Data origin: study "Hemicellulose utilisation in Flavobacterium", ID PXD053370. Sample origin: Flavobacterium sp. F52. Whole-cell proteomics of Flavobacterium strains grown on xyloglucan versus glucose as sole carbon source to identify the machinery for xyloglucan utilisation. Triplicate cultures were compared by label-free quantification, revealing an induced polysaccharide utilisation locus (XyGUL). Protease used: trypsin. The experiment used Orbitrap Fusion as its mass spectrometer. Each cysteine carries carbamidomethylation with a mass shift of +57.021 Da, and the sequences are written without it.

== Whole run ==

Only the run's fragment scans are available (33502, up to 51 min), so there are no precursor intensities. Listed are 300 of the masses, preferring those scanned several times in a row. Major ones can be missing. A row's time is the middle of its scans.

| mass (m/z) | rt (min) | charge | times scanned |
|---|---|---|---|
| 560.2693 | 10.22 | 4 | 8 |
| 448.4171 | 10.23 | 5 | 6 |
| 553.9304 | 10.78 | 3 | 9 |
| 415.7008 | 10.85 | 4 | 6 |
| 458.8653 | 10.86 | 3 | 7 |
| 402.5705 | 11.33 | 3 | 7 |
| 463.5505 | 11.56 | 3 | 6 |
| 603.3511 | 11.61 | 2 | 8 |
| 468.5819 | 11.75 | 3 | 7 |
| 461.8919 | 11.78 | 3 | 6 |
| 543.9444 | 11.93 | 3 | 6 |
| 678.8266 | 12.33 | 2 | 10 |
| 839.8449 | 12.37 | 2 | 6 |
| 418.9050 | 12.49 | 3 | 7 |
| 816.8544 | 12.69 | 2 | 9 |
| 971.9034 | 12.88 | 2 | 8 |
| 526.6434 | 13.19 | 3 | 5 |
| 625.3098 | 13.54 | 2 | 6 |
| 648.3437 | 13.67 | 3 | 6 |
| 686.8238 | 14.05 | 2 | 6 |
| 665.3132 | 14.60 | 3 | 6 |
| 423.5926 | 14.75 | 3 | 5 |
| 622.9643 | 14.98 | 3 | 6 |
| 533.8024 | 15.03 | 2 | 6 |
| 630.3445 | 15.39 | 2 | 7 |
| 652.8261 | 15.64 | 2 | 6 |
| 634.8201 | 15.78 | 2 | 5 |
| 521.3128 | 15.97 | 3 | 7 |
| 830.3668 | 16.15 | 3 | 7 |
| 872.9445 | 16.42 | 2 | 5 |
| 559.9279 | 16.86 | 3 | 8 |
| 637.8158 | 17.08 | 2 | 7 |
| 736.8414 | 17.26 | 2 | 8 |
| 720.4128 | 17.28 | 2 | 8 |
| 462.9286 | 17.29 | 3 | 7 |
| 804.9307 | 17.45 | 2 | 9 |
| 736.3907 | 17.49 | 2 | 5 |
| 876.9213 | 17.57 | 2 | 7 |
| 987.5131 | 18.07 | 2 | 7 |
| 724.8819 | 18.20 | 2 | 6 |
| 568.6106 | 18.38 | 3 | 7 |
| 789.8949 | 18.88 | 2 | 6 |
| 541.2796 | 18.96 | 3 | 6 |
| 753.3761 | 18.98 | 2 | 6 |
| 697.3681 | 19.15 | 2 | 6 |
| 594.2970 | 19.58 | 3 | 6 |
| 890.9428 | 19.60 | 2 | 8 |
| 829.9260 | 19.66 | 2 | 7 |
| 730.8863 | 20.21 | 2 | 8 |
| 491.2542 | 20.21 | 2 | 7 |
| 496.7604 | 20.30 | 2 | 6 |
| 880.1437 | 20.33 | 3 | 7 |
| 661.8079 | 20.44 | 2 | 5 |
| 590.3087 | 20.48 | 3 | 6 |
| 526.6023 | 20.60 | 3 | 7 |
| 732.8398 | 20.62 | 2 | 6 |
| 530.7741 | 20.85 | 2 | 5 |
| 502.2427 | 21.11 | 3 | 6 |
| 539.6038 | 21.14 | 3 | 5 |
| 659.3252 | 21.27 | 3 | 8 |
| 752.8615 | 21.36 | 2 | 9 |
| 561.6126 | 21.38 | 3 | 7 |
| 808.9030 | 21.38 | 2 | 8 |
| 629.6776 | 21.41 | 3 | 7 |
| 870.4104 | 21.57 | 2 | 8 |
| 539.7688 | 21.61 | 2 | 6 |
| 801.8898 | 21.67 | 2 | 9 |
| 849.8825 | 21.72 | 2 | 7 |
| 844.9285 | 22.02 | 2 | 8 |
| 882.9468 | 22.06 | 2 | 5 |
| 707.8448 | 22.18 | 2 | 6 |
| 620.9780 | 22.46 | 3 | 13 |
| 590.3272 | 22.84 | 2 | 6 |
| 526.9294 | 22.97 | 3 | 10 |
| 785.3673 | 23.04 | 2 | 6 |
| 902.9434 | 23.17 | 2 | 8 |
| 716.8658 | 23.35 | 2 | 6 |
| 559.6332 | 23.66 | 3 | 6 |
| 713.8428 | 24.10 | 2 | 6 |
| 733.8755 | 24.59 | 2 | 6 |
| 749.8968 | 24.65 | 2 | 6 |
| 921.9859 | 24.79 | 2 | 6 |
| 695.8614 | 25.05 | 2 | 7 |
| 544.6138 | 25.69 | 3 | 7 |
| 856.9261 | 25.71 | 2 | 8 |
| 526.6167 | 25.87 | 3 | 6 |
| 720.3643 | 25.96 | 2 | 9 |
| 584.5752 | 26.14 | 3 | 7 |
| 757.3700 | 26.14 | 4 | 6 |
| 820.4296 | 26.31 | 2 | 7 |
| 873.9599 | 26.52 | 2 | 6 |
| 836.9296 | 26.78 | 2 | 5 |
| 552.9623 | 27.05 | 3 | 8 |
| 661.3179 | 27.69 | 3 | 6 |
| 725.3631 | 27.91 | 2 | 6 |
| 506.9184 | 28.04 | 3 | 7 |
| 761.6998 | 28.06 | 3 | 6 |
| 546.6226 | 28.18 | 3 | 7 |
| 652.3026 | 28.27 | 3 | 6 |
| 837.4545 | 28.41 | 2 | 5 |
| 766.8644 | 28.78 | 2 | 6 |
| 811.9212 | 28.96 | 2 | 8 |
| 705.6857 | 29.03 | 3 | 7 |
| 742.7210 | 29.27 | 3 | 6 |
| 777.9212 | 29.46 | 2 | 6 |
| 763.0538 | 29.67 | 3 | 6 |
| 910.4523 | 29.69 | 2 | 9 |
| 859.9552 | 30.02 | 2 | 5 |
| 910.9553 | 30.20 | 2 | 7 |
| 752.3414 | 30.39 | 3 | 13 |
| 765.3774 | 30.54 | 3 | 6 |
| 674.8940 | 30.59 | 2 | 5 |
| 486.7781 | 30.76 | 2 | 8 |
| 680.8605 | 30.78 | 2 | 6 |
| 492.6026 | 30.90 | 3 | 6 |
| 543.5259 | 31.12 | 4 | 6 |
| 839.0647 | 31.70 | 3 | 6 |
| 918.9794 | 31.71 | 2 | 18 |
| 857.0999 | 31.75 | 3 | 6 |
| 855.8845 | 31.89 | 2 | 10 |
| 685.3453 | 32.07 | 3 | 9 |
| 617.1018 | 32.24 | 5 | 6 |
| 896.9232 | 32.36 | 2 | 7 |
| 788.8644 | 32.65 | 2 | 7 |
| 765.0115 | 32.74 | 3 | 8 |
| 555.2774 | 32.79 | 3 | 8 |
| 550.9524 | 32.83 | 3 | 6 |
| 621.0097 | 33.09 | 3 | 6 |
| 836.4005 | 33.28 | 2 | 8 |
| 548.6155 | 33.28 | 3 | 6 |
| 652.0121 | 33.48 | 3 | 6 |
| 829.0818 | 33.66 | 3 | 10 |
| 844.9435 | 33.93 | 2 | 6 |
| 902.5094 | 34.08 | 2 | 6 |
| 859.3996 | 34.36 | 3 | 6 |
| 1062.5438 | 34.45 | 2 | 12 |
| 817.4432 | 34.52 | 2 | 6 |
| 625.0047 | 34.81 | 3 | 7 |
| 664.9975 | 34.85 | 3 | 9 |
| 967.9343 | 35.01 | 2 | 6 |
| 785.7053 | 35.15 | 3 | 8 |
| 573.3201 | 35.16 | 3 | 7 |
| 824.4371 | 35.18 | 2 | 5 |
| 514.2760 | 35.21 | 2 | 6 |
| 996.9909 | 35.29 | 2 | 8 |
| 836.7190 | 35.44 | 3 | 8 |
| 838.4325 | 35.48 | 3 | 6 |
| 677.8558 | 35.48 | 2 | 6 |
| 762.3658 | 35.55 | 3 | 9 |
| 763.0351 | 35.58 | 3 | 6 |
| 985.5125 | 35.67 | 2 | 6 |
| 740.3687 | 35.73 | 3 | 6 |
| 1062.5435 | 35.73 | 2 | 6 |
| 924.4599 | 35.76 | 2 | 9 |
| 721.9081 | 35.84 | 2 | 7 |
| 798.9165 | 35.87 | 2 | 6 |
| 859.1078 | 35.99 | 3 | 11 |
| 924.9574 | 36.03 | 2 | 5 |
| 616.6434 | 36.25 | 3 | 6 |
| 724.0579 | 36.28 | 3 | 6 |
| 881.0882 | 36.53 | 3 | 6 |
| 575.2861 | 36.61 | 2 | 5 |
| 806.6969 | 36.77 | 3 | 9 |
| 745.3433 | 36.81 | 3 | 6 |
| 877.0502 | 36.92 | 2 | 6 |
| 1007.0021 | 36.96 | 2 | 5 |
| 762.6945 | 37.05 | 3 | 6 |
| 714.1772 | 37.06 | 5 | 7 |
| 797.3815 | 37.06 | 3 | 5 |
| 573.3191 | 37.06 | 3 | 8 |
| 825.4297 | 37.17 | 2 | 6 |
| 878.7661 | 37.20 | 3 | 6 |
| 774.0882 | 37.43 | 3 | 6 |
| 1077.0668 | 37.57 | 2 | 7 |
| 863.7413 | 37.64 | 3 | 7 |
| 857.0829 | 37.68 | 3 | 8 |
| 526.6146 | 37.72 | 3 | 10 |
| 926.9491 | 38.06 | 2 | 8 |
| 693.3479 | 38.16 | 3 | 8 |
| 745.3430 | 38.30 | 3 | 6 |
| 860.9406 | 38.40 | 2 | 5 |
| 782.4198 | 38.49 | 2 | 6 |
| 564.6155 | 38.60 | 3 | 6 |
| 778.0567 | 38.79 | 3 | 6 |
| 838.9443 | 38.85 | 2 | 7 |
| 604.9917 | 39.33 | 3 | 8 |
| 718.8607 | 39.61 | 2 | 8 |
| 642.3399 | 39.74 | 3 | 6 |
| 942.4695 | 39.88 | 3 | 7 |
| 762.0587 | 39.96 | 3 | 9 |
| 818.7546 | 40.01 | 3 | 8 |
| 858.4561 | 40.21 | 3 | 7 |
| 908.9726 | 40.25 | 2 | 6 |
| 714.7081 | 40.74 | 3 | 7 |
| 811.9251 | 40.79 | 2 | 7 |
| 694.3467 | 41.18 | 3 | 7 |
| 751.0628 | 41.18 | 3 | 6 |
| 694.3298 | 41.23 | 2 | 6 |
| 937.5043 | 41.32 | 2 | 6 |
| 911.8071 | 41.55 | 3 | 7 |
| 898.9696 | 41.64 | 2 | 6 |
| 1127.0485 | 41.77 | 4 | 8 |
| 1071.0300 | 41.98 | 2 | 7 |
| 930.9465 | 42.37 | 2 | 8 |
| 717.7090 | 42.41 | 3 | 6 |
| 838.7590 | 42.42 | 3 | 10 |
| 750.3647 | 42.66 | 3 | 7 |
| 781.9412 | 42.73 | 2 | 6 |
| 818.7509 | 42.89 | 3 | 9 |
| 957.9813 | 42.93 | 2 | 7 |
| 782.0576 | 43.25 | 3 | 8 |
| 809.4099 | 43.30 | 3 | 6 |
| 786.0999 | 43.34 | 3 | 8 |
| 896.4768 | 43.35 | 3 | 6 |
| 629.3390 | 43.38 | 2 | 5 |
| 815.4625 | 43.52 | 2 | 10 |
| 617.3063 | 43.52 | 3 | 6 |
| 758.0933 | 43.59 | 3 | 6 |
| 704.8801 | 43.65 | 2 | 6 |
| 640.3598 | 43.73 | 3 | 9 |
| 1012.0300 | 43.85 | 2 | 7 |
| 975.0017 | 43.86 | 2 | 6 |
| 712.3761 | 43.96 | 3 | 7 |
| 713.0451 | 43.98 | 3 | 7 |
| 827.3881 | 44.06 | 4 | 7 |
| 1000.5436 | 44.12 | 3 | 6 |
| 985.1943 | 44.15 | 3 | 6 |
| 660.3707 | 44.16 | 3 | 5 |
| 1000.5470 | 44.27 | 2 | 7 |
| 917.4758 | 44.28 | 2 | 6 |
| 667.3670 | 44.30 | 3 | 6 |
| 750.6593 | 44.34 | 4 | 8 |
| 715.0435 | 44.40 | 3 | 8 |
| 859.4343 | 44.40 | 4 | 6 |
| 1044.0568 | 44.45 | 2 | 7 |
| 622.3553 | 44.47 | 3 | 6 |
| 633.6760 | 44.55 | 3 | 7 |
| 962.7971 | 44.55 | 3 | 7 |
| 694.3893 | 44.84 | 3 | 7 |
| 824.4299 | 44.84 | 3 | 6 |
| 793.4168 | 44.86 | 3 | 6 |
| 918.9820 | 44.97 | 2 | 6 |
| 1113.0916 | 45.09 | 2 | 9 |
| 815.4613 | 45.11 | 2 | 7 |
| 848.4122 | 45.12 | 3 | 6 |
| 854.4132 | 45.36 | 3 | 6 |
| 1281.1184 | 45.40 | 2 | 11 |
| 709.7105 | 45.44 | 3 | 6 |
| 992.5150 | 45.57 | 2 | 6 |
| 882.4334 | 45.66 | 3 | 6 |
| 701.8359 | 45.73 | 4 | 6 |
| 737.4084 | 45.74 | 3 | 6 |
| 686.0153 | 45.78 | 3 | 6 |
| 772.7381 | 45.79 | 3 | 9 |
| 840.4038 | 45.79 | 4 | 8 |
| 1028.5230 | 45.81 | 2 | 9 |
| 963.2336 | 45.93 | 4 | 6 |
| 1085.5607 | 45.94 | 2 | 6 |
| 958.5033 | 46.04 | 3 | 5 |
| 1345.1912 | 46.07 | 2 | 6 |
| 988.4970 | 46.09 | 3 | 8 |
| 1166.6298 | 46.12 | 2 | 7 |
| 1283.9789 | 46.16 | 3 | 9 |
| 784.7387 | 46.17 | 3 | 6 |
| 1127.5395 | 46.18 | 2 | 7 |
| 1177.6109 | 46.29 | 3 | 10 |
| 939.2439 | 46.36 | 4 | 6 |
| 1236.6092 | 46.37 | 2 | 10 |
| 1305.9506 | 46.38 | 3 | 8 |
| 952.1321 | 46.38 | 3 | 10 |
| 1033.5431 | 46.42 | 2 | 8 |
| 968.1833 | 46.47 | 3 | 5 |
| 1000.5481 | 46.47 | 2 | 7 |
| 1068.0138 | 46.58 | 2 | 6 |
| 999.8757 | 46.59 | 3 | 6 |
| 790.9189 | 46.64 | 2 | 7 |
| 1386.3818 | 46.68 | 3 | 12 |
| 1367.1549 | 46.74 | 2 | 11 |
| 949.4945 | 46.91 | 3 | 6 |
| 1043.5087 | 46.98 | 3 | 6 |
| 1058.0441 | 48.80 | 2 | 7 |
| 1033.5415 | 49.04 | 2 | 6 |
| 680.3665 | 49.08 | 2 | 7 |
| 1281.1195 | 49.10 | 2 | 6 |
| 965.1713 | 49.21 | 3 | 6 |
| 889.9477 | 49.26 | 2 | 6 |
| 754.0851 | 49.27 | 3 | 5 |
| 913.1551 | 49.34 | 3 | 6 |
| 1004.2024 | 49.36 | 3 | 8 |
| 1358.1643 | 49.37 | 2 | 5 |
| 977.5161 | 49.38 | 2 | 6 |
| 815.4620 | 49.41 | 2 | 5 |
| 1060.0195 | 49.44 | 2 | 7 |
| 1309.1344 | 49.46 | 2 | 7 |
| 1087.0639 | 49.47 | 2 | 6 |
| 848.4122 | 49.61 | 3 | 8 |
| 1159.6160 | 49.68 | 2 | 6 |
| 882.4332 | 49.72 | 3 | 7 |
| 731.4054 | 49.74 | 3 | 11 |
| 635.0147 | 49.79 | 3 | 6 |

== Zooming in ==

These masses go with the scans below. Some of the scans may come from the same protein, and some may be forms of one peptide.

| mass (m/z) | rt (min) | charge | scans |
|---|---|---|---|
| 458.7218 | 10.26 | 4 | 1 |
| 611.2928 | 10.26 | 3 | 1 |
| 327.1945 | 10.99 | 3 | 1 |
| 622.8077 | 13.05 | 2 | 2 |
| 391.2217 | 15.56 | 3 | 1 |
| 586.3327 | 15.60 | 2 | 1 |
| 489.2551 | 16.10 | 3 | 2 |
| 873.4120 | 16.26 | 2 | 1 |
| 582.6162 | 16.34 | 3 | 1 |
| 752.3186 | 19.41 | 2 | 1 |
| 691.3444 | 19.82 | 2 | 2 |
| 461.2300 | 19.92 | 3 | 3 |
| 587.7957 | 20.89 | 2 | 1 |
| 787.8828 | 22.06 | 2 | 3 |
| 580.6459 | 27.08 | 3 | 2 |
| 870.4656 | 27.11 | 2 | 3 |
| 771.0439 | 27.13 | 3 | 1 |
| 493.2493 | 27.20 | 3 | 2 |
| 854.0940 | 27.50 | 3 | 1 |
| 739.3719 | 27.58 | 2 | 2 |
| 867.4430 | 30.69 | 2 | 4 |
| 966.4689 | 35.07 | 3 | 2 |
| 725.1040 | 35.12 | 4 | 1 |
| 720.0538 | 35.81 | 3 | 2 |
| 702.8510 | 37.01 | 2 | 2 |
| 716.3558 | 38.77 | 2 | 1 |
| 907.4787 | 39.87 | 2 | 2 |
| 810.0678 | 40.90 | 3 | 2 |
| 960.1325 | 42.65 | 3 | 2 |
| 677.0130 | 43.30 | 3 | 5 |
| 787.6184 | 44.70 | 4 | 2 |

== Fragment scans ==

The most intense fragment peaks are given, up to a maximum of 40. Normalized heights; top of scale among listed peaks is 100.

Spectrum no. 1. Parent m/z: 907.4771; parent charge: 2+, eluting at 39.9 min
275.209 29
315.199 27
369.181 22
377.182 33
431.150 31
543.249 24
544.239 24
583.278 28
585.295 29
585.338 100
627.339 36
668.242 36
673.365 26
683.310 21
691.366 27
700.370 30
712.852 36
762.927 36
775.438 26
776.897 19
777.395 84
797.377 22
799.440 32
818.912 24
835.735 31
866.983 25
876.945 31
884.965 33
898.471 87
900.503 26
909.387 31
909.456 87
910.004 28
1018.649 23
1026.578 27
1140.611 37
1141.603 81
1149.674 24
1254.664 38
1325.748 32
What each peak is: no assignments
Leading candidate: not identified
Seems to contain ions of: FLNNALNLNVDFYKK (2+), giving 275.21 (y2), 585.34 (y4), 673.37 (b6), 700.37 (y5), 799.44 (y6), 1140.61 (y9)

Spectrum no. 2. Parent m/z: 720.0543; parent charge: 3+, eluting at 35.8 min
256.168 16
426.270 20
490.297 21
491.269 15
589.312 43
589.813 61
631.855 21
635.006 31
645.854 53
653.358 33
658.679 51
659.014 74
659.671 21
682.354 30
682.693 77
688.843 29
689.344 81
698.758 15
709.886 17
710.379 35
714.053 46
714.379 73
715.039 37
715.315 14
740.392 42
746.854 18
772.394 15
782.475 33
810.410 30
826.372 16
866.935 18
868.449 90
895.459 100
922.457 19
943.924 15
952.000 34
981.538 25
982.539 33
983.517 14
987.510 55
What each peak is: 256.17 (b3), 426.27 (b5), 490.30 (y4), 491.27 (y8²⁺), 589.31 (b11²⁺), 589.81 (b11²⁺ 13C), 645.85 (b12²⁺), 653.36 (y5), 658.68 (y17³⁺), 659.01 (y17³⁺ 13C), 682.35 (y18³⁺), 688.84 (y11²⁺), 709.89 (b13²⁺), 714.05 (prec-H2O³⁺), 714.38 (prec-NH3³⁺), 740.39 (y6), 782.48 (b8), 810.41 (y13²⁺), 866.94 (y14²⁺), 868.45 (y7), 895.46 (y15²⁺), 952.00 (y16²⁺), 981.54 (y8), 983.52 (b18-H2O²⁺), 987.51 (y17²⁺)
Leading candidate: IAALGLKDEHELQSYLTTR - very high, 99%

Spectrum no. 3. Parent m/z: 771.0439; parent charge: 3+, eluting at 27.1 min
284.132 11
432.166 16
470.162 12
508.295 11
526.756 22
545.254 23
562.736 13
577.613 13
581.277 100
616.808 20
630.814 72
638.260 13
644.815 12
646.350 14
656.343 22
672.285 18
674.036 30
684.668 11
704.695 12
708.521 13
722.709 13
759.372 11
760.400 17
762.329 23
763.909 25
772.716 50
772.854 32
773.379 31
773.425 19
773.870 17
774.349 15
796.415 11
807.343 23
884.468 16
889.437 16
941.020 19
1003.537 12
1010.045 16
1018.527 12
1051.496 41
What each peak is: 581.28 (b9²⁺), 630.81 (b10²⁺), 889.44 (y16²⁺), 1051.50 (y10)
Leading candidate: FEEKEVYVHVPTGANYSDVK - low, 60%

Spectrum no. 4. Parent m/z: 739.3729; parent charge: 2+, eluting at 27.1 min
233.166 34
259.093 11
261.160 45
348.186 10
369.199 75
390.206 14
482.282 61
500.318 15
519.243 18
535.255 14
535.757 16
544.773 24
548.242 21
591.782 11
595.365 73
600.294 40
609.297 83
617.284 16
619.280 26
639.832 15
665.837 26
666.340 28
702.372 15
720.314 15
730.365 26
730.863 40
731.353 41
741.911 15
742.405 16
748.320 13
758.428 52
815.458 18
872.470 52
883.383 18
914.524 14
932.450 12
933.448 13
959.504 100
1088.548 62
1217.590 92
What each peak is: 233.17 (a2), 259.09 (int. EE), 261.16 (b2), 369.20 (y3), 390.21 (b3), 482.28 (y4), 519.24 (b4), 544.77 (y9²⁺), 595.37 (y5), 600.29 (y10-H2O²⁺), 609.30 (y10²⁺), 665.84 (y11²⁺), 666.34 (y11²⁺ 13C), 720.31 (b6), 730.37 (prec-H2O²⁺), 730.86 (prec-NH3²⁺), 758.43 (y6), 872.47 (y7), 883.38 (b7), 959.50 (y8), 1088.55 (y9), 1217.59 (y10)
Leading candidate: FIEESNYIIGHR - very high, 99%

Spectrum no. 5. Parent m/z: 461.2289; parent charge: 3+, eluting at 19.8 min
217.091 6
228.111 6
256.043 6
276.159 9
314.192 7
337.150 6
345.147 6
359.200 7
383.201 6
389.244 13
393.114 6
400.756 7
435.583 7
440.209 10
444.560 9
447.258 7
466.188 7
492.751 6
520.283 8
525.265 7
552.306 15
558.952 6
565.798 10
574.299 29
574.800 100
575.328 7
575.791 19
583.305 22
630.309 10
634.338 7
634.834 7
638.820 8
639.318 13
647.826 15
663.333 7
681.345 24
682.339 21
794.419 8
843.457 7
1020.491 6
What each peak is: 276.16 (y2), 345.15 (b3), 389.24 (y3), 552.31 (y4), 574.30 (y9-H2O²⁺), 574.80 (y9-NH3²⁺), 583.31 (y9²⁺), 638.82 (y10-H2O²⁺), 639.32 (y10-NH3²⁺), 647.83 (y10²⁺), 663.33 (y5-H2O), 681.35 (y5), 794.42 (y6)
Leading candidate: SEQDKIEYLEK - high, 90%

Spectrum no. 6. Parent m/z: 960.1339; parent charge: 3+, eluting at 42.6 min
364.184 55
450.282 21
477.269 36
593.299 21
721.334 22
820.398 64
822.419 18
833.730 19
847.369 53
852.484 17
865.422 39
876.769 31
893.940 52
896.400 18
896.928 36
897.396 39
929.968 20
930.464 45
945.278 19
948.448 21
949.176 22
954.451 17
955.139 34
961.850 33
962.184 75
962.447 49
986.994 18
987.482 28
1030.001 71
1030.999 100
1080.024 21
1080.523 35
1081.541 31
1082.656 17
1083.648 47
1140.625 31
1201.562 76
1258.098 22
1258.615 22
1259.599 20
What each peak is: 364.18 (b3), 477.27 (b4), 721.33 (b6), 820.40 (b7), 865.42 (y14²⁺), 876.77 (y23³⁺), 893.94 (y15²⁺), 954.45 (prec-NH3³⁺), 1030.00 (y18²⁺), 1201.56 (y21²⁺), 1258.10 (y22²⁺)
Leading candidate: SYLIDEVSNAGLEDAFIQHTNWDIK - high, 90%

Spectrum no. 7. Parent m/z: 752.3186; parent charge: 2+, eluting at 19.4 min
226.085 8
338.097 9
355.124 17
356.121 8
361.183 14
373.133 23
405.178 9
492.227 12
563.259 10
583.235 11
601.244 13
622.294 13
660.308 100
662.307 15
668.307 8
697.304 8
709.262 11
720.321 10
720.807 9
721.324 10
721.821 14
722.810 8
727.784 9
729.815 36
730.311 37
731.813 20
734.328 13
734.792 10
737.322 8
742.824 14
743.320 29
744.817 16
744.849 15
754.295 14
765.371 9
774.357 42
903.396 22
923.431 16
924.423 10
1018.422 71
What each peak is: 226.09 (b2-H2O), 355.12 (b3-H2O), 361.18 (y3), 373.13 (b3), 492.23 (y4), 563.26 (y5), 583.24 (b5-H2O), 601.24 (b5), 660.31 (y6), 743.32 (prec-H2O²⁺), 774.36 (y7), 903.40 (y8), 1018.42 (y9)
Leading candidate: ENEIDENPAMADR - very high, 99%

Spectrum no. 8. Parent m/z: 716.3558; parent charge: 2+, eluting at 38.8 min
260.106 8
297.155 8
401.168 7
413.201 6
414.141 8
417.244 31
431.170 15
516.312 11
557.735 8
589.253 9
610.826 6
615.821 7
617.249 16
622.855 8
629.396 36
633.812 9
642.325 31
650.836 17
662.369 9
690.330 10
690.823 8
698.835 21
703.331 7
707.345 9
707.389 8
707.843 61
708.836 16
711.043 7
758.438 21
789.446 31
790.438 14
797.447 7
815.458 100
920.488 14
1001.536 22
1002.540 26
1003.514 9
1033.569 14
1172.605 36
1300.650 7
What each peak is: 260.11 (b2), 414.14 (b4-NH3), 417.24 (y3), 431.17 (b4), 516.31 (y4), 589.25 (a5), 617.25 (b5), 629.40 (y5), 642.33 (y11-NH3²⁺), 650.84 (y11²⁺), 707.35 (prec-H2O²⁺), 707.84 (prec-NH3²⁺), 758.44 (y6), 797.45 (y7-H2O), 815.46 (y7), 1001.54 (y8), 1002.54 (y8 13C), 1172.61 (y10), 1300.65 (y11)
Leading candidate: MQGNWGELVLER - very high, 99%
From: DNA recombination protein RmuC (rmuC, A0AAC9D2Z8, Flavobacterium anhuiense)

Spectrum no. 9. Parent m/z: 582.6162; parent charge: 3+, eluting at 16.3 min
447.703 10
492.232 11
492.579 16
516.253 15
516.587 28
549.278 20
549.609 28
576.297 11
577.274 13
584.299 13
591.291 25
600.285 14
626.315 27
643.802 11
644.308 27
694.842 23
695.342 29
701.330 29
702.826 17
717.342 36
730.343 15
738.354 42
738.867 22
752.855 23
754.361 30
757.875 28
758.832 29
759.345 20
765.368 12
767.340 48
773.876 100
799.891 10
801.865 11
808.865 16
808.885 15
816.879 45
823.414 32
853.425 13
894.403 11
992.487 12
What each peak is: 492.23 (y4), 591.29 (y5), 702.83 (y12²⁺), 754.36 (y6), 758.83 (y13-NH3²⁺), 767.34 (y13²⁺), 816.88 (y14²⁺), 853.43 (y7), 992.49 (b9)
Leading candidate: IVEDHNGQVYVESEK - very high, 99%
From: histidine kinase (yycG, A0AAC9D6A3, Flavobacterium anhuiense)

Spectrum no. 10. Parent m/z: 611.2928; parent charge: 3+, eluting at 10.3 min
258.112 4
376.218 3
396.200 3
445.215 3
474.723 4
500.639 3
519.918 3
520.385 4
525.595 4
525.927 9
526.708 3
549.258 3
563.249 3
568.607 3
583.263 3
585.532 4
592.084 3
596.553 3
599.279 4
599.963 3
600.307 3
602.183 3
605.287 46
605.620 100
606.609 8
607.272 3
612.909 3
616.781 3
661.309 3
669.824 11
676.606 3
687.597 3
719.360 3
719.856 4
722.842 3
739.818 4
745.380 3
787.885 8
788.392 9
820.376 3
What each peak is: 258.11 (b2), 525.60 (y12³⁺), 568.61 (y13³⁺), 605.29 (prec-H2O³⁺), 605.62 (prec-NH3³⁺), 661.31 (y10-NH3²⁺), 669.82 (y10²⁺), 719.36 (y11²⁺), 719.86 (y11²⁺ 13C), 787.89 (y12²⁺), 788.39 (y12²⁺ 13C), 820.38 (b13-H2O²⁺)
Leading candidate: QEHVNKEEENYTRR - low, 60%

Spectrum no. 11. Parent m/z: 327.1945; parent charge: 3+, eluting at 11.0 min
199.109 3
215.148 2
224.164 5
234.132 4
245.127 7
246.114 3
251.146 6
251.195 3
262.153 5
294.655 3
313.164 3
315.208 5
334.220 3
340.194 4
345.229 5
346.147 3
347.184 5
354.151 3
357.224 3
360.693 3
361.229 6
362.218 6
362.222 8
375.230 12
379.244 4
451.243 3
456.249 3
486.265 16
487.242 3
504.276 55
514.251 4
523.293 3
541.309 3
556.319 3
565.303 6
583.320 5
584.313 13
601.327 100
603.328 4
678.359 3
What each peak is: 245.13 (y2-NH3), 262.15 (y2), 294.66 (b5-NH3²⁺), 357.22 (y3-H2O), 360.69 (y6-H2O²⁺), 361.23 (b3-H2O), 362.22 (b3-NH3), 375.23 (y3), 379.24 (b3), 486.27 (y4-H2O), 487.24 (y4-NH3), 504.28 (y4), 583.32 (y5-H2O), 601.33 (y5)
Leading candidate: KLHPEISR - very high, 99%

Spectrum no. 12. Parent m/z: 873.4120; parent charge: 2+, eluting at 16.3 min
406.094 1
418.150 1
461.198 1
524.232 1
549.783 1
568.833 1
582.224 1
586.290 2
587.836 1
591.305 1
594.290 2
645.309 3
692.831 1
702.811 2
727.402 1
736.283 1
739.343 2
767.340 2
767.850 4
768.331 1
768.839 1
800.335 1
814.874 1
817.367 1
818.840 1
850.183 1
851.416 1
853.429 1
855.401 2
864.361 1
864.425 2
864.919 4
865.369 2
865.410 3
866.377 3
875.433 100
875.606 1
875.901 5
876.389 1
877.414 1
Same neutral mass as scan 9, in a different charge state and at about the same time. Recurring here: that scan's y5, y7, y12²⁺ and y13²⁺.
What each peak is: 591.31 (y5), 594.29 (b5), 645.31 (y11²⁺), 702.81 (y12²⁺), 767.34 (y13²⁺), 853.43 (y7), 864.43 (prec-H2O²⁺), 864.92 (prec-NH3²⁺), 876.39 (b8-NH3)
Leading candidate: IVEDHNGQVYVESEK - high, 90%
From: histidine kinase (yycG, A0AAC9D6A3, Flavobacterium anhuiense)

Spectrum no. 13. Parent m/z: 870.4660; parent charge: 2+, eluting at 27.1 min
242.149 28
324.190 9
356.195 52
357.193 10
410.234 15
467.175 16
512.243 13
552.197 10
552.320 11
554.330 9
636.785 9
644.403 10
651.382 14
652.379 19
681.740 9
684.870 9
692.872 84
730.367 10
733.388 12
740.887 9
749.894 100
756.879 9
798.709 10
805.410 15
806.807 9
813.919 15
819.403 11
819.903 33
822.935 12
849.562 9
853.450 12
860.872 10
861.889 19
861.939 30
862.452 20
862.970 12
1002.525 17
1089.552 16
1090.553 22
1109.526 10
What each peak is: 242.15 (b2), 356.20 (b3), 552.32 (b5), 644.40 (y5), 651.38 (b6), 692.87 (y12²⁺), 740.89 (y13-H2O²⁺), 749.89 (y13²⁺), 805.41 (y14-NH3²⁺), 813.92 (y14²⁺), 861.94 (prec-NH3²⁺), 1002.53 (y8), 1089.55 (y9), 1090.55 (y9 13C)
Leading candidate: IQNPVVSNEDLDKIR - very high, 99%

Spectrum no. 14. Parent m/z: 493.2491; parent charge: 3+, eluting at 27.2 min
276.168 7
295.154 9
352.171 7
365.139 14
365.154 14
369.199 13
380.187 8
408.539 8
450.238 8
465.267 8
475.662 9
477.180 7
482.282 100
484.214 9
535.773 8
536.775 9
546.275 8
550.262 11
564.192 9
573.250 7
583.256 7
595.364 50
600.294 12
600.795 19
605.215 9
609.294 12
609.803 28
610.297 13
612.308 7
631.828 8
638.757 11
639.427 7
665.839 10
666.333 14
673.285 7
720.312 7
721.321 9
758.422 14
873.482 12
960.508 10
The same neutral mass as scan 4, in a different charge state and at about the same time. The peaks in common include scan 4's b6, y3, y4, y5, y6, y10²⁺ and y11²⁺.
What each peak is: 295.15 (y2-NH3), 352.17 (y3-NH3), 369.20 (y3), 482.28 (y4), 535.77 (y9-H2O²⁺), 595.36 (y5), 600.29 (y10-H2O²⁺), 600.80 (y10-NH3²⁺), 609.29 (y10²⁺), 665.84 (y11²⁺), 720.31 (b6), 758.42 (y6)
Leading candidate: FIEESNYIIGHR - very high, 99%

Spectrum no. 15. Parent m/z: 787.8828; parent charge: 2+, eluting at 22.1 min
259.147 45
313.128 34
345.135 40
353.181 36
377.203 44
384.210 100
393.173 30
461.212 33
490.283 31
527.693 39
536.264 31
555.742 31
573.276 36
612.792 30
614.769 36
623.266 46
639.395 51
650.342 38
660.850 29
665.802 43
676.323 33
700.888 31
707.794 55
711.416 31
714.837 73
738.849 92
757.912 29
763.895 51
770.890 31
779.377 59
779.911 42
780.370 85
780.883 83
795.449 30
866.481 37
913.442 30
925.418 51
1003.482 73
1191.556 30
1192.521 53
What each peak is: 384.21 (b3), 650.34 (y6), 714.84 (b13²⁺), 779.38 (prec-NH3²⁺), 925.42 (b8), 1003.48 (y9), 1191.56 (y11)
Leading candidate: VHFTSHSEFGDLAK - high, 90%
From: histidine kinase (NU08_1169, A0A444W0R9, Flavobacterium anhuiense)

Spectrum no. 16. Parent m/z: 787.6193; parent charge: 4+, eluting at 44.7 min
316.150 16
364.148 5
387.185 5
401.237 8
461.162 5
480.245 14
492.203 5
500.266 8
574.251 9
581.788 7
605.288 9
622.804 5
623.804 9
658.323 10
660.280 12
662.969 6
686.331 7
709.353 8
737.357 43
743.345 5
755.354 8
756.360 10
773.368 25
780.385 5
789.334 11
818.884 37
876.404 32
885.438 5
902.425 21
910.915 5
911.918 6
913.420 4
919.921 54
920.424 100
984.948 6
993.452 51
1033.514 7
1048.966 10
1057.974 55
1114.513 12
What each peak is: 316.15 (b3), 364.15 (int. EFS), 387.19 (int. SDIA), 480.25 (y4), 500.27 (b5), 622.80 (y10²⁺), 658.32 (y11²⁺), 686.33 (b7), 737.36 (y13²⁺), 743.35 (y19³⁺), 755.35 (b8-H2O), 773.37 (b8), 818.88 (y14²⁺), 876.40 (y15²⁺), 902.43 (b9-H2O), 910.92 (y16-H2O²⁺), 919.92 (y16²⁺), 920.42 (b9), 984.95 (y17-NH3²⁺), 993.45 (y17²⁺), 1033.51 (b10), 1048.97 (y18-H2O²⁺), 1057.97 (y18²⁺), 1114.51 (y19²⁺)
Leading candidate: LSDIAADSFIEFSDYGTAVLDHYHDAFK - very high, 99%

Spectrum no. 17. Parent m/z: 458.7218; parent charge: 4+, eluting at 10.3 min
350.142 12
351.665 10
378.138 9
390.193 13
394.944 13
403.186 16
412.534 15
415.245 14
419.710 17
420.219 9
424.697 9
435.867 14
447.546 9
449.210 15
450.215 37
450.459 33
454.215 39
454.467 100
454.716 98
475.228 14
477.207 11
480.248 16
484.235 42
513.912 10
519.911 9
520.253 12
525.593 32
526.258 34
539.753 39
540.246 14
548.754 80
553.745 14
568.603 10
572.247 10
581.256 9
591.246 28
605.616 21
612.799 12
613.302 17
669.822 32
What each peak is: 378.14 (b3-NH3), 415.25 (y3-NH3), 419.71 (y6²⁺), 424.70 (b7-NH3²⁺), 454.22 (prec-H2O⁴⁺), 454.47 (prec-NH3⁴⁺), 454.72 (prec-NH3⁴⁺ 13C), 475.23 (y7-H2O²⁺), 477.21 (b4-NH3), 484.24 (y7²⁺), 525.59 (y12³⁺), 539.75 (y8-H2O²⁺), 540.25 (y8-NH3²⁺), 548.75 (y8²⁺), 553.75 (b9-NH3²⁺), 568.60 (y13³⁺), 591.25 (b5-NH3), 612.80 (y9²⁺), 613.30 (y9²⁺ 13C), 669.82 (y10²⁺)
Leading candidate: QEHVNKEEENYTRR - very high, 99%

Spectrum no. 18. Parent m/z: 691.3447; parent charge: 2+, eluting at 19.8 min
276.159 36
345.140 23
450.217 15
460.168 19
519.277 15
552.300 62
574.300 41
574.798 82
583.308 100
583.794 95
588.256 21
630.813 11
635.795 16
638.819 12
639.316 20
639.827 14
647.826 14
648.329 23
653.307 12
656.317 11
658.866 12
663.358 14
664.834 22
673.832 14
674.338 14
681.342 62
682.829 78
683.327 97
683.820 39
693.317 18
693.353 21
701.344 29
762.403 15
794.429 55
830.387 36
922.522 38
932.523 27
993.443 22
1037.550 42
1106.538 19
The same neutral mass as scan 5, in a different charge state and at about the same time. Shared peaks include that scan's b3, y2, y4, y5, y6, y9²⁺ and y10²⁺.
What each peak is: 276.16 (y2), 345.14 (b3), 460.17 (b4), 519.28 (y8²⁺), 552.30 (y4), 574.30 (y9-H2O²⁺), 574.80 (y9-NH3²⁺), 583.31 (y9²⁺), 588.26 (b5), 638.82 (y10-H2O²⁺), 639.32 (y10-NH3²⁺), 647.83 (y10²⁺), 681.34 (y5), 682.83 (prec-NH3²⁺), 683.33 (b6-H2O), 701.34 (b6), 794.43 (y6), 830.39 (b7), 922.52 (y7), 993.44 (b8), 1037.55 (y8), 1106.54 (b9)
Leading candidate: SEQDKIEYLEK - very high, 99%

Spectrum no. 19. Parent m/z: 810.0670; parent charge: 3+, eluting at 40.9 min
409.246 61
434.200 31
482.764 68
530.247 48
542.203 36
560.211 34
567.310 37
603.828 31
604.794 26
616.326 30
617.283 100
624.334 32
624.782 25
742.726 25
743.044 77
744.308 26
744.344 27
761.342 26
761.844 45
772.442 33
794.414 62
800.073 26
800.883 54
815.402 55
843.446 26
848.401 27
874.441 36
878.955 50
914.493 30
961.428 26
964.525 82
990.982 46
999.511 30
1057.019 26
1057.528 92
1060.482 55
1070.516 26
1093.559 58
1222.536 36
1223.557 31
What each peak is: 409.25 (y3), 482.76 (y8²⁺), 530.25 (b9²⁺), 542.20 (b5-H2O), 560.21 (b5), 603.83 (y10²⁺), 761.34 (b13²⁺), 761.84 (b13²⁺ 13C), 794.41 (y6), 964.53 (y8), 990.98 (y16-NH3²⁺), 999.51 (y16²⁺), 1057.02 (y17²⁺), 1093.56 (y9), 1222.54 (b10)
Leading candidate: SDIDEIKEEYLEGLTFHYVK - very high, 99%

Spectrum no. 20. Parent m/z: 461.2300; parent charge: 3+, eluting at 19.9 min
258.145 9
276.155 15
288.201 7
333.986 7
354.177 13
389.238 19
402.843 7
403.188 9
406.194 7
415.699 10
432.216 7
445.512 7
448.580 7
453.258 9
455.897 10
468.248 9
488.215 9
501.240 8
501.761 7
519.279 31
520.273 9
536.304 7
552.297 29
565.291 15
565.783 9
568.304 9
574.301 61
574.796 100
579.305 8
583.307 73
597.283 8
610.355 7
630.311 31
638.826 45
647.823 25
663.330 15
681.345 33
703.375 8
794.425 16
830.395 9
The same precursor as scan 5 and at about the same time. The peaks in common include that scan's y2, y3, y4, y5, y6, y9²⁺ and y10²⁺.
What each peak is: 258.15 (y2-H2O), 276.16 (y2), 389.24 (y3), 406.19 (int. IEY), 415.70 (b7²⁺), 453.26 (y7-NH3²⁺), 488.22 (b8-H2O²⁺), 519.28 (y8²⁺), 552.30 (y4), 574.30 (y9-H2O²⁺), 574.80 (y9-NH3²⁺), 583.31 (y9²⁺), 638.83 (y10-H2O²⁺), 647.82 (y10²⁺), 663.33 (y5-H2O), 681.35 (y5), 794.43 (y6), 830.40 (b7)
Leading candidate: SEQDKIEYLEK - very high, 99%

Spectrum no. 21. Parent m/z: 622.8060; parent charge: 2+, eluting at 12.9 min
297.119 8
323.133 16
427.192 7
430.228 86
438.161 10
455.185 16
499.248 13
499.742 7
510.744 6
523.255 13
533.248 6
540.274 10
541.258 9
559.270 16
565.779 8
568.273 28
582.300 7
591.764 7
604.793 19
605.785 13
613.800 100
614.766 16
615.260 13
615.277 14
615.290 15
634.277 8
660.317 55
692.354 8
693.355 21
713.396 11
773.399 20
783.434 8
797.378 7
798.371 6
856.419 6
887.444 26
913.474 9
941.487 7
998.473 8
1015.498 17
What each peak is: 430.23 (y4), 455.19 (b4-NH3), 499.25 (y9-H2O²⁺), 499.74 (y9-NH3²⁺), 541.26 (y5-H2O), 559.27 (y5), 568.27 (b5-NH3), 613.80 (prec-H2O²⁺), 660.32 (y6), 773.40 (y7), 797.38 (b7-H2O), 887.44 (y8), 998.47 (y9-NH3), 1015.50 (y9)
Leading candidate: QTQNITEPGEK - very high, 99%
From: histidine kinase (NU08_1169, A0A444W0R9, Flavobacterium anhuiense)

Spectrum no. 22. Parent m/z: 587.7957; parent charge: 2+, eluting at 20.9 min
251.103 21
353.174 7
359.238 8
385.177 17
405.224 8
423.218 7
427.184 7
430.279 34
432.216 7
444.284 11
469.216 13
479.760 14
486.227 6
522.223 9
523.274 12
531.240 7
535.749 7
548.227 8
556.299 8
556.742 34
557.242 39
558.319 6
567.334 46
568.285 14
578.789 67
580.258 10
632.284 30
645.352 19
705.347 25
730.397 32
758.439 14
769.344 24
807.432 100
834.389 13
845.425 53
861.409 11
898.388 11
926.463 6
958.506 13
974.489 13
What each peak is: 359.24 (y3), 423.22 (y7²⁺), 427.18 (b4-H2O), 430.28 (y4), 479.76 (y8²⁺), 523.27 (y9²⁺), 567.33 (y5), 578.79 (prec-H2O²⁺), 730.40 (y6), 845.43 (y7), 958.51 (y8)
Leading candidate: ESIDYHAALR - very high, 99%
From: DNA recombination protein RmuC (rmuC, A0AAC9D2Z8, Flavobacterium anhuiense)

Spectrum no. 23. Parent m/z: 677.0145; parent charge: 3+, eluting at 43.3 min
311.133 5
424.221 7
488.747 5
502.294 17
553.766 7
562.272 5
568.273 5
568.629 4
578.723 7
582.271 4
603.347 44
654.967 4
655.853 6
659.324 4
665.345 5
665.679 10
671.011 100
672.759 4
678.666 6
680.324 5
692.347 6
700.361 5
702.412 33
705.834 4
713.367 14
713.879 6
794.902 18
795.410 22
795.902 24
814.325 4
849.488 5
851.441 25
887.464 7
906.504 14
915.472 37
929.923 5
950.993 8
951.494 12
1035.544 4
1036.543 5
What each peak is: 311.13 (b4-NH3), 424.22 (b8²⁺), 488.75 (b9-H2O²⁺), 502.29 (y4), 553.77 (b10-NH3²⁺), 562.27 (b10²⁺), 582.27 (b11-NH3²⁺), 603.35 (y5), 655.85 (y11²⁺), 671.01 (prec-H2O³⁺), 702.41 (y6), 713.37 (y12²⁺), 794.90 (y13²⁺), 795.41 (y13²⁺ 13C), 849.49 (y7), 851.44 (y14²⁺), 906.50 (y8), 915.47 (y16²⁺), 950.99 (y17²⁺), 951.49 (y17²⁺ 13C), 1035.54 (y9), 1036.54 (y9 13C)
Leading candidate: QAGALYDKFEGFVTDLVR - very high, 99%
From: DNA recombination protein RmuC (rmuC, A0AAC9D2Z8, Flavobacterium anhuiense)

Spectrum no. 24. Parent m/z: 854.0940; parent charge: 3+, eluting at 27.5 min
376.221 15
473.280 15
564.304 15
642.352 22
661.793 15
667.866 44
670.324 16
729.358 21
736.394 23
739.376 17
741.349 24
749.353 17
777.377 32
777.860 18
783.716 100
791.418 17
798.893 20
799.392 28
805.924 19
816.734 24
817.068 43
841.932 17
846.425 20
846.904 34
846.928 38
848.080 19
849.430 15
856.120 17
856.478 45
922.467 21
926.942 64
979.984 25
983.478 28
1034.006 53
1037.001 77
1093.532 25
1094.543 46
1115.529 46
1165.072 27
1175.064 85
What each peak is: no assignments
Leading candidate: no peptide assigned

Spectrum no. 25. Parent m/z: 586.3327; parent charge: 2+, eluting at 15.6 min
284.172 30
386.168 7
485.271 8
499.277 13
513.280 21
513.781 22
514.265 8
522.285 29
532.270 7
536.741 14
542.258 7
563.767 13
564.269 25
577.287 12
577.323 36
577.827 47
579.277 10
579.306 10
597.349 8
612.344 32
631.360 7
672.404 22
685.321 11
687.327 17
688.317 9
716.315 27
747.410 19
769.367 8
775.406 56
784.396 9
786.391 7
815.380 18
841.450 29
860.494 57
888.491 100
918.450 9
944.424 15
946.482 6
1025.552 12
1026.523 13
What each peak is: 284.17 (y2), 513.28 (b9²⁺), 513.78 (b9²⁺ 13C), 577.32 (prec-H2O²⁺), 577.83 (prec-NH3²⁺), 612.34 (b6), 631.36 (y5), 747.41 (a7), 775.41 (b7), 860.49 (a8), 888.49 (b8), 1025.55 (b9)
Leading candidate: VRDAVAYLHK - high, 95%

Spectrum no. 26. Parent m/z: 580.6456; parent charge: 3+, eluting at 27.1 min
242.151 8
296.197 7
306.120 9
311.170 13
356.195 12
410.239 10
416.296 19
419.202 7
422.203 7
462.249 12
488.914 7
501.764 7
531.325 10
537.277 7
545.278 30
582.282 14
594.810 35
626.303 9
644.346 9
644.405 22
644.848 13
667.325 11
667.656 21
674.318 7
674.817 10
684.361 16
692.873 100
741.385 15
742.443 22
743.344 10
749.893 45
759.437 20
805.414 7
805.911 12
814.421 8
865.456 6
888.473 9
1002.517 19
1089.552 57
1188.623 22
The same neutral mass as scan 13, in a different charge state and at about the same time. Shared peaks include scan 13's b2, b3, y5, y8, y9, y12²⁺ and y13²⁺.
What each peak is: 242.15 (b2), 296.20 (int. PVV), 311.17 (int. NPV), 356.20 (b3), 410.24 (int. NPVV), 416.30 (y3), 462.25 (y12³⁺), 501.76 (y8²⁺), 531.33 (y4), 545.28 (y9²⁺), 594.81 (y10²⁺), 644.35 (y11²⁺), 644.41 (y5), 644.85 (y11²⁺ 13C), 684.36 (y12-NH3²⁺), 692.87 (y12²⁺), 741.39 (y13-NH3²⁺), 749.89 (y13²⁺), 759.44 (y6), 805.41 (y14-NH3²⁺), 805.91 (y14-NH3²⁺ 13C), 888.47 (y7), 1002.52 (y8), 1089.55 (y9), 1188.62 (y10)
Leading candidate: IQNPVVSNEDLDKIR - very high, 99%

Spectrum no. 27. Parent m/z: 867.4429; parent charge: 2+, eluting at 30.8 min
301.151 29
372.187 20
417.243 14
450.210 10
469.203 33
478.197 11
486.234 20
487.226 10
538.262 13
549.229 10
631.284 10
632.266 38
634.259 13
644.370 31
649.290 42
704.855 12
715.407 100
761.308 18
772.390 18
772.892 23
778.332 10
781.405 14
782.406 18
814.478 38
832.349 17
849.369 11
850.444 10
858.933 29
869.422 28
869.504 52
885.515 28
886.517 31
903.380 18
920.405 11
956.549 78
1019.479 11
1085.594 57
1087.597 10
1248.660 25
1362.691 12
What each peak is: 301.15 (b3), 372.19 (b4), 417.24 (y4), 469.20 (b5-NH3), 486.23 (b5), 631.28 (b6-H2O), 632.27 (b6-NH3), 644.37 (y6), 649.29 (b6), 715.41 (y7), 761.31 (b7-NH3), 772.39 (y15-H2O²⁺), 772.89 (y15-NH3²⁺), 778.33 (b7), 781.41 (y15²⁺), 814.48 (y8), 832.35 (b8-NH3), 849.37 (b8), 858.93 (prec-NH3²⁺), 885.52 (y9), 886.52 (y9 13C), 903.38 (b9-NH3), 920.41 (b9), 956.55 (y10), 1019.48 (b10), 1085.59 (y11), 1248.66 (y12), 1362.69 (y13)
Leading candidate: TAQANYEAAVAQVAQAK - very high, 99%

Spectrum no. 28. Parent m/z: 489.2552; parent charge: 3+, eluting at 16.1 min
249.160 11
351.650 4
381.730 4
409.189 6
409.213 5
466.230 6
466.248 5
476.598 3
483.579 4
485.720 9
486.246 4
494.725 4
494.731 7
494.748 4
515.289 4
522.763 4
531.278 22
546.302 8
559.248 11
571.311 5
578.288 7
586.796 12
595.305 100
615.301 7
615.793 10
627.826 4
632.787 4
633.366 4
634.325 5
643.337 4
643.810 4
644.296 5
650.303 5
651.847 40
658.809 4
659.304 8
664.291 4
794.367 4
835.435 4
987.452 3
What each peak is: 249.16 (a2), 409.21 (y6²⁺), 483.58 (prec-NH3³⁺), 522.76 (y8-NH3²⁺), 531.28 (y8²⁺), 546.30 (y4), 586.80 (y9-NH3²⁺), 595.31 (y9²⁺), 643.34 (y10-NH3²⁺), 644.30 (y5-NH3), 651.85 (y10²⁺)
Leading candidate: YLQMIRDENKR - very high, 99%
From: histidine kinase (yycG, A0AAC9D6A3, Flavobacterium anhuiense)

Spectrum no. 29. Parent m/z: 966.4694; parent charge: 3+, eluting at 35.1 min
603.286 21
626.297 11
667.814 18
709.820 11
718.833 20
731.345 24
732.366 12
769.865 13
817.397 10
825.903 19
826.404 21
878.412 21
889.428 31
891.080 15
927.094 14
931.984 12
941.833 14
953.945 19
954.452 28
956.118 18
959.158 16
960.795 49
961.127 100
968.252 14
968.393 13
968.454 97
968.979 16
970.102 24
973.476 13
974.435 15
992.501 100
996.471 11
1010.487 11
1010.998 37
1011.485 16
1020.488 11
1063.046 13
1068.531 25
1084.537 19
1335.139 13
What each peak is: 603.29 (y5), 667.81 (b11²⁺), 709.82 (b12-NH3²⁺), 731.35 (y6), 878.41 (y7), 889.43 (b15²⁺), 953.95 (b16²⁺), 954.45 (b16²⁺ 13C), 960.80 (prec-NH3³⁺), 961.13 (prec-NH3³⁺ 13C), 973.48 (y8-H2O), 1010.49 (b17²⁺), 1068.53 (b9)
Leading candidate: NLQNHYNAIHETTIQELFQQDNAR - high, 90%

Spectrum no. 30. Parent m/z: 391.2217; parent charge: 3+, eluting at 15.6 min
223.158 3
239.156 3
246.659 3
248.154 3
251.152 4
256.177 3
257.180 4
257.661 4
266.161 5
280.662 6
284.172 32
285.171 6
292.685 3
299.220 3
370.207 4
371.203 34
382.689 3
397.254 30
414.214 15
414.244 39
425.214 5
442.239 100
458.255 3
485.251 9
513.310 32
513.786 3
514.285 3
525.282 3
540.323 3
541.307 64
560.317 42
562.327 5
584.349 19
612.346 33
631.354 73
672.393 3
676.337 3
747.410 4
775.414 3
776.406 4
The same neutral mass as scan 25, at another charge and at about the same time. Recurring here: scan 25's b6, b7, y2 and y5.
What each peak is: 256.18 (b2), 266.16 (y2-H2O), 280.66 (y4²⁺), 284.17 (y2), 371.20 (b3), 397.25 (y3), 414.21 (int. YLH), 414.24 (a4), 425.21 (b4-NH3), 442.24 (b4), 485.25 (int. AYLH), 513.31 (a5), 541.31 (b5), 560.32 (y4), 584.35 (a6), 612.35 (b6), 631.35 (y5), 747.41 (a7), 775.41 (b7)
Leading candidate: VRDAVAYLHK - very high, 99%

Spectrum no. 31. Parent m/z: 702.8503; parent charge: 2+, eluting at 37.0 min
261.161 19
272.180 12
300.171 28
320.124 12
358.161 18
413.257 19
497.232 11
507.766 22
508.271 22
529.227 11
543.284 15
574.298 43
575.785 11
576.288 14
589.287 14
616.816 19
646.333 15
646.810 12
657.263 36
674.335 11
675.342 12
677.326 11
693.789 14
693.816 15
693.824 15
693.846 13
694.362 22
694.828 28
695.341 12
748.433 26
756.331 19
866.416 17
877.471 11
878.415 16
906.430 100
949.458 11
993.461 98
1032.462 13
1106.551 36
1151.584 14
What each peak is: 261.16 (y2), 320.12 (b3), 507.77 (y9²⁺), 508.27 (y9²⁺ 13C), 543.28 (y10²⁺), 616.82 (y11²⁺), 657.26 (b6), 674.34 (y12²⁺), 693.85 (prec-H2O²⁺), 748.43 (y7), 756.33 (b7), 877.47 (y8)
Leading candidate: GDFAHEVFGALNK - very high, 99%
From: Keto-hydroxyglutarate-aldolase/keto-deoxy-phosphogluconate aldolase (NU08_4418, A0A444VSV0, Flavobacterium anhuiense)

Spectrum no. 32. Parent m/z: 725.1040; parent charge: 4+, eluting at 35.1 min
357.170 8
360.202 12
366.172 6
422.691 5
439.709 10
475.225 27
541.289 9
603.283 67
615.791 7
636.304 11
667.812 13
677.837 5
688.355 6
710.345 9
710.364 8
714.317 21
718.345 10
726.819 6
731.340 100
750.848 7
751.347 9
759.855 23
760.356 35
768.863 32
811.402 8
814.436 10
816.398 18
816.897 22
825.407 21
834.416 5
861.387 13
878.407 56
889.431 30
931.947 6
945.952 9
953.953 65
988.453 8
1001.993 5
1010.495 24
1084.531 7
Same neutral mass as scan 29, in a different charge state and at about the same time. The peaks in common include scan 29's b11²⁺, b15²⁺, b16²⁺, b17²⁺, y5, y6 and y7.
What each peak is: 357.17 (y6-H2O²⁺), 360.20 (y3), 366.17 (y6²⁺), 439.71 (y7²⁺), 475.23 (y4), 603.28 (y5), 615.79 (y10-H2O²⁺), 636.30 (b16³⁺), 667.81 (b11²⁺), 714.32 (y6-NH3), 718.35 (b12²⁺), 731.34 (y6), 759.86 (b13-H2O²⁺), 760.36 (b13-NH3²⁺), 768.86 (b13²⁺), 816.40 (b14-H2O²⁺), 816.90 (b14-NH3²⁺), 825.41 (b14²⁺), 861.39 (y7-NH3), 878.41 (y7), 889.43 (b15²⁺), 953.95 (b16²⁺), 1001.99 (b17-NH3²⁺), 1010.50 (b17²⁺)
Leading candidate: NLQNHYNAIHETTIQELFQQDNAR - high, 90%

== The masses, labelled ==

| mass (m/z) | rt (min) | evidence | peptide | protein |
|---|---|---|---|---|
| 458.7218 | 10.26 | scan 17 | QEHVNKEEENYTRR | - |
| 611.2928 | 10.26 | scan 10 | QEHVNKEEENYTRR (uncertain) | - |
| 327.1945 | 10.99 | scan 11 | KLHPEISR | - |
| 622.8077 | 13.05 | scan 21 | QTQNITEPGEK | histidine kinase (A0A444W0R9) |
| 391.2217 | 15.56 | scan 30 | VRDAVAYLHK | - |
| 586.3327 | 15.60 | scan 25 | VRDAVAYLHK | - |
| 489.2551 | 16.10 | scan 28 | YLQMIRDENKR | yycG |
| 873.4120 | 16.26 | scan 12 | IVEDHNGQVYVESEK | yycG |
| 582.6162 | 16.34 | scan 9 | IVEDHNGQVYVESEK | yycG |
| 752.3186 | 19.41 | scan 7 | ENEIDENPAMADR | - |
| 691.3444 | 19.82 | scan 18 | SEQDKIEYLEK | - |
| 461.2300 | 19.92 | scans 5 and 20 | SEQDKIEYLEK | - |
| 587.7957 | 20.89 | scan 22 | ESIDYHAALR | rmuC |
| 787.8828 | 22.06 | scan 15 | VHFTSHSEFGDLAK | histidine kinase (A0A444W0R9) |
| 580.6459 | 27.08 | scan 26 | IQNPVVSNEDLDKIR | - |
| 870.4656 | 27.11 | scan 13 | IQNPVVSNEDLDKIR | - |
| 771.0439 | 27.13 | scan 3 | FEEKEVYVHVPTGANYSDVK (uncertain) | - |
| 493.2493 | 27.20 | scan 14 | FIEESNYIIGHR | - |
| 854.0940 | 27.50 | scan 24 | unlabelled | - |
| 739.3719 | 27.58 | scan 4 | FIEESNYIIGHR | - |
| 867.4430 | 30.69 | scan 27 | TAQANYEAAVAQVAQAK | - |
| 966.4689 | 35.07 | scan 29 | NLQNHYNAIHETTIQELFQQDNAR | - |
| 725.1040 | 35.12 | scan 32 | NLQNHYNAIHETTIQELFQQDNAR | - |
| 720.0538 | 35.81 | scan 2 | IAALGLKDEHELQSYLTTR | - |
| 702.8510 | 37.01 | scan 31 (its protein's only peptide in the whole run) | GDFAHEVFGALNK | Keto-hydroxyglutarate-aldolase/keto-deoxy-phosphogluconate aldolase (A0A444VSV0) (rests on one peptide) |
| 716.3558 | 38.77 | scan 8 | MQGNWGELVLER | rmuC |
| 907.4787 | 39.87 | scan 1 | unlabelled | - |
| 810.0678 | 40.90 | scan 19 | SDIDEIKEEYLEGLTFHYVK | - |
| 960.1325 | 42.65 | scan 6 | SYLIDEVSNAGLEDAFIQHTNWDIK | - |
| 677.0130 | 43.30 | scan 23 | QAGALYDKFEGFVTDLVR | rmuC |
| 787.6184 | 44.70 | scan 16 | LSDIAADSFIEFSDYGTAVLDHYHDAFK | - |

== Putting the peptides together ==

- Scans 8, 22 and 23: 3 peptides of DNA recombination protein RmuC (rmuC, A0AAC9D2Z8, Flavobacterium anhuiense). These scans cover residues 166-175, 205-216 and 378-395 of its 457 residues.
- Scans 9, 12 and 28: 2 peptides of histidine kinase (yycG, A0AAC9D6A3, Flavobacterium anhuiense). These scans cover residues 343-353 and 500-514 of its 528 residues.
- Scans 15 and 21: 2 peptides of histidine kinase (NU08_1169, A0A444W0R9, Flavobacterium anhuiense). These scans cover residues 82-92 and 196-209 of its 575 residues.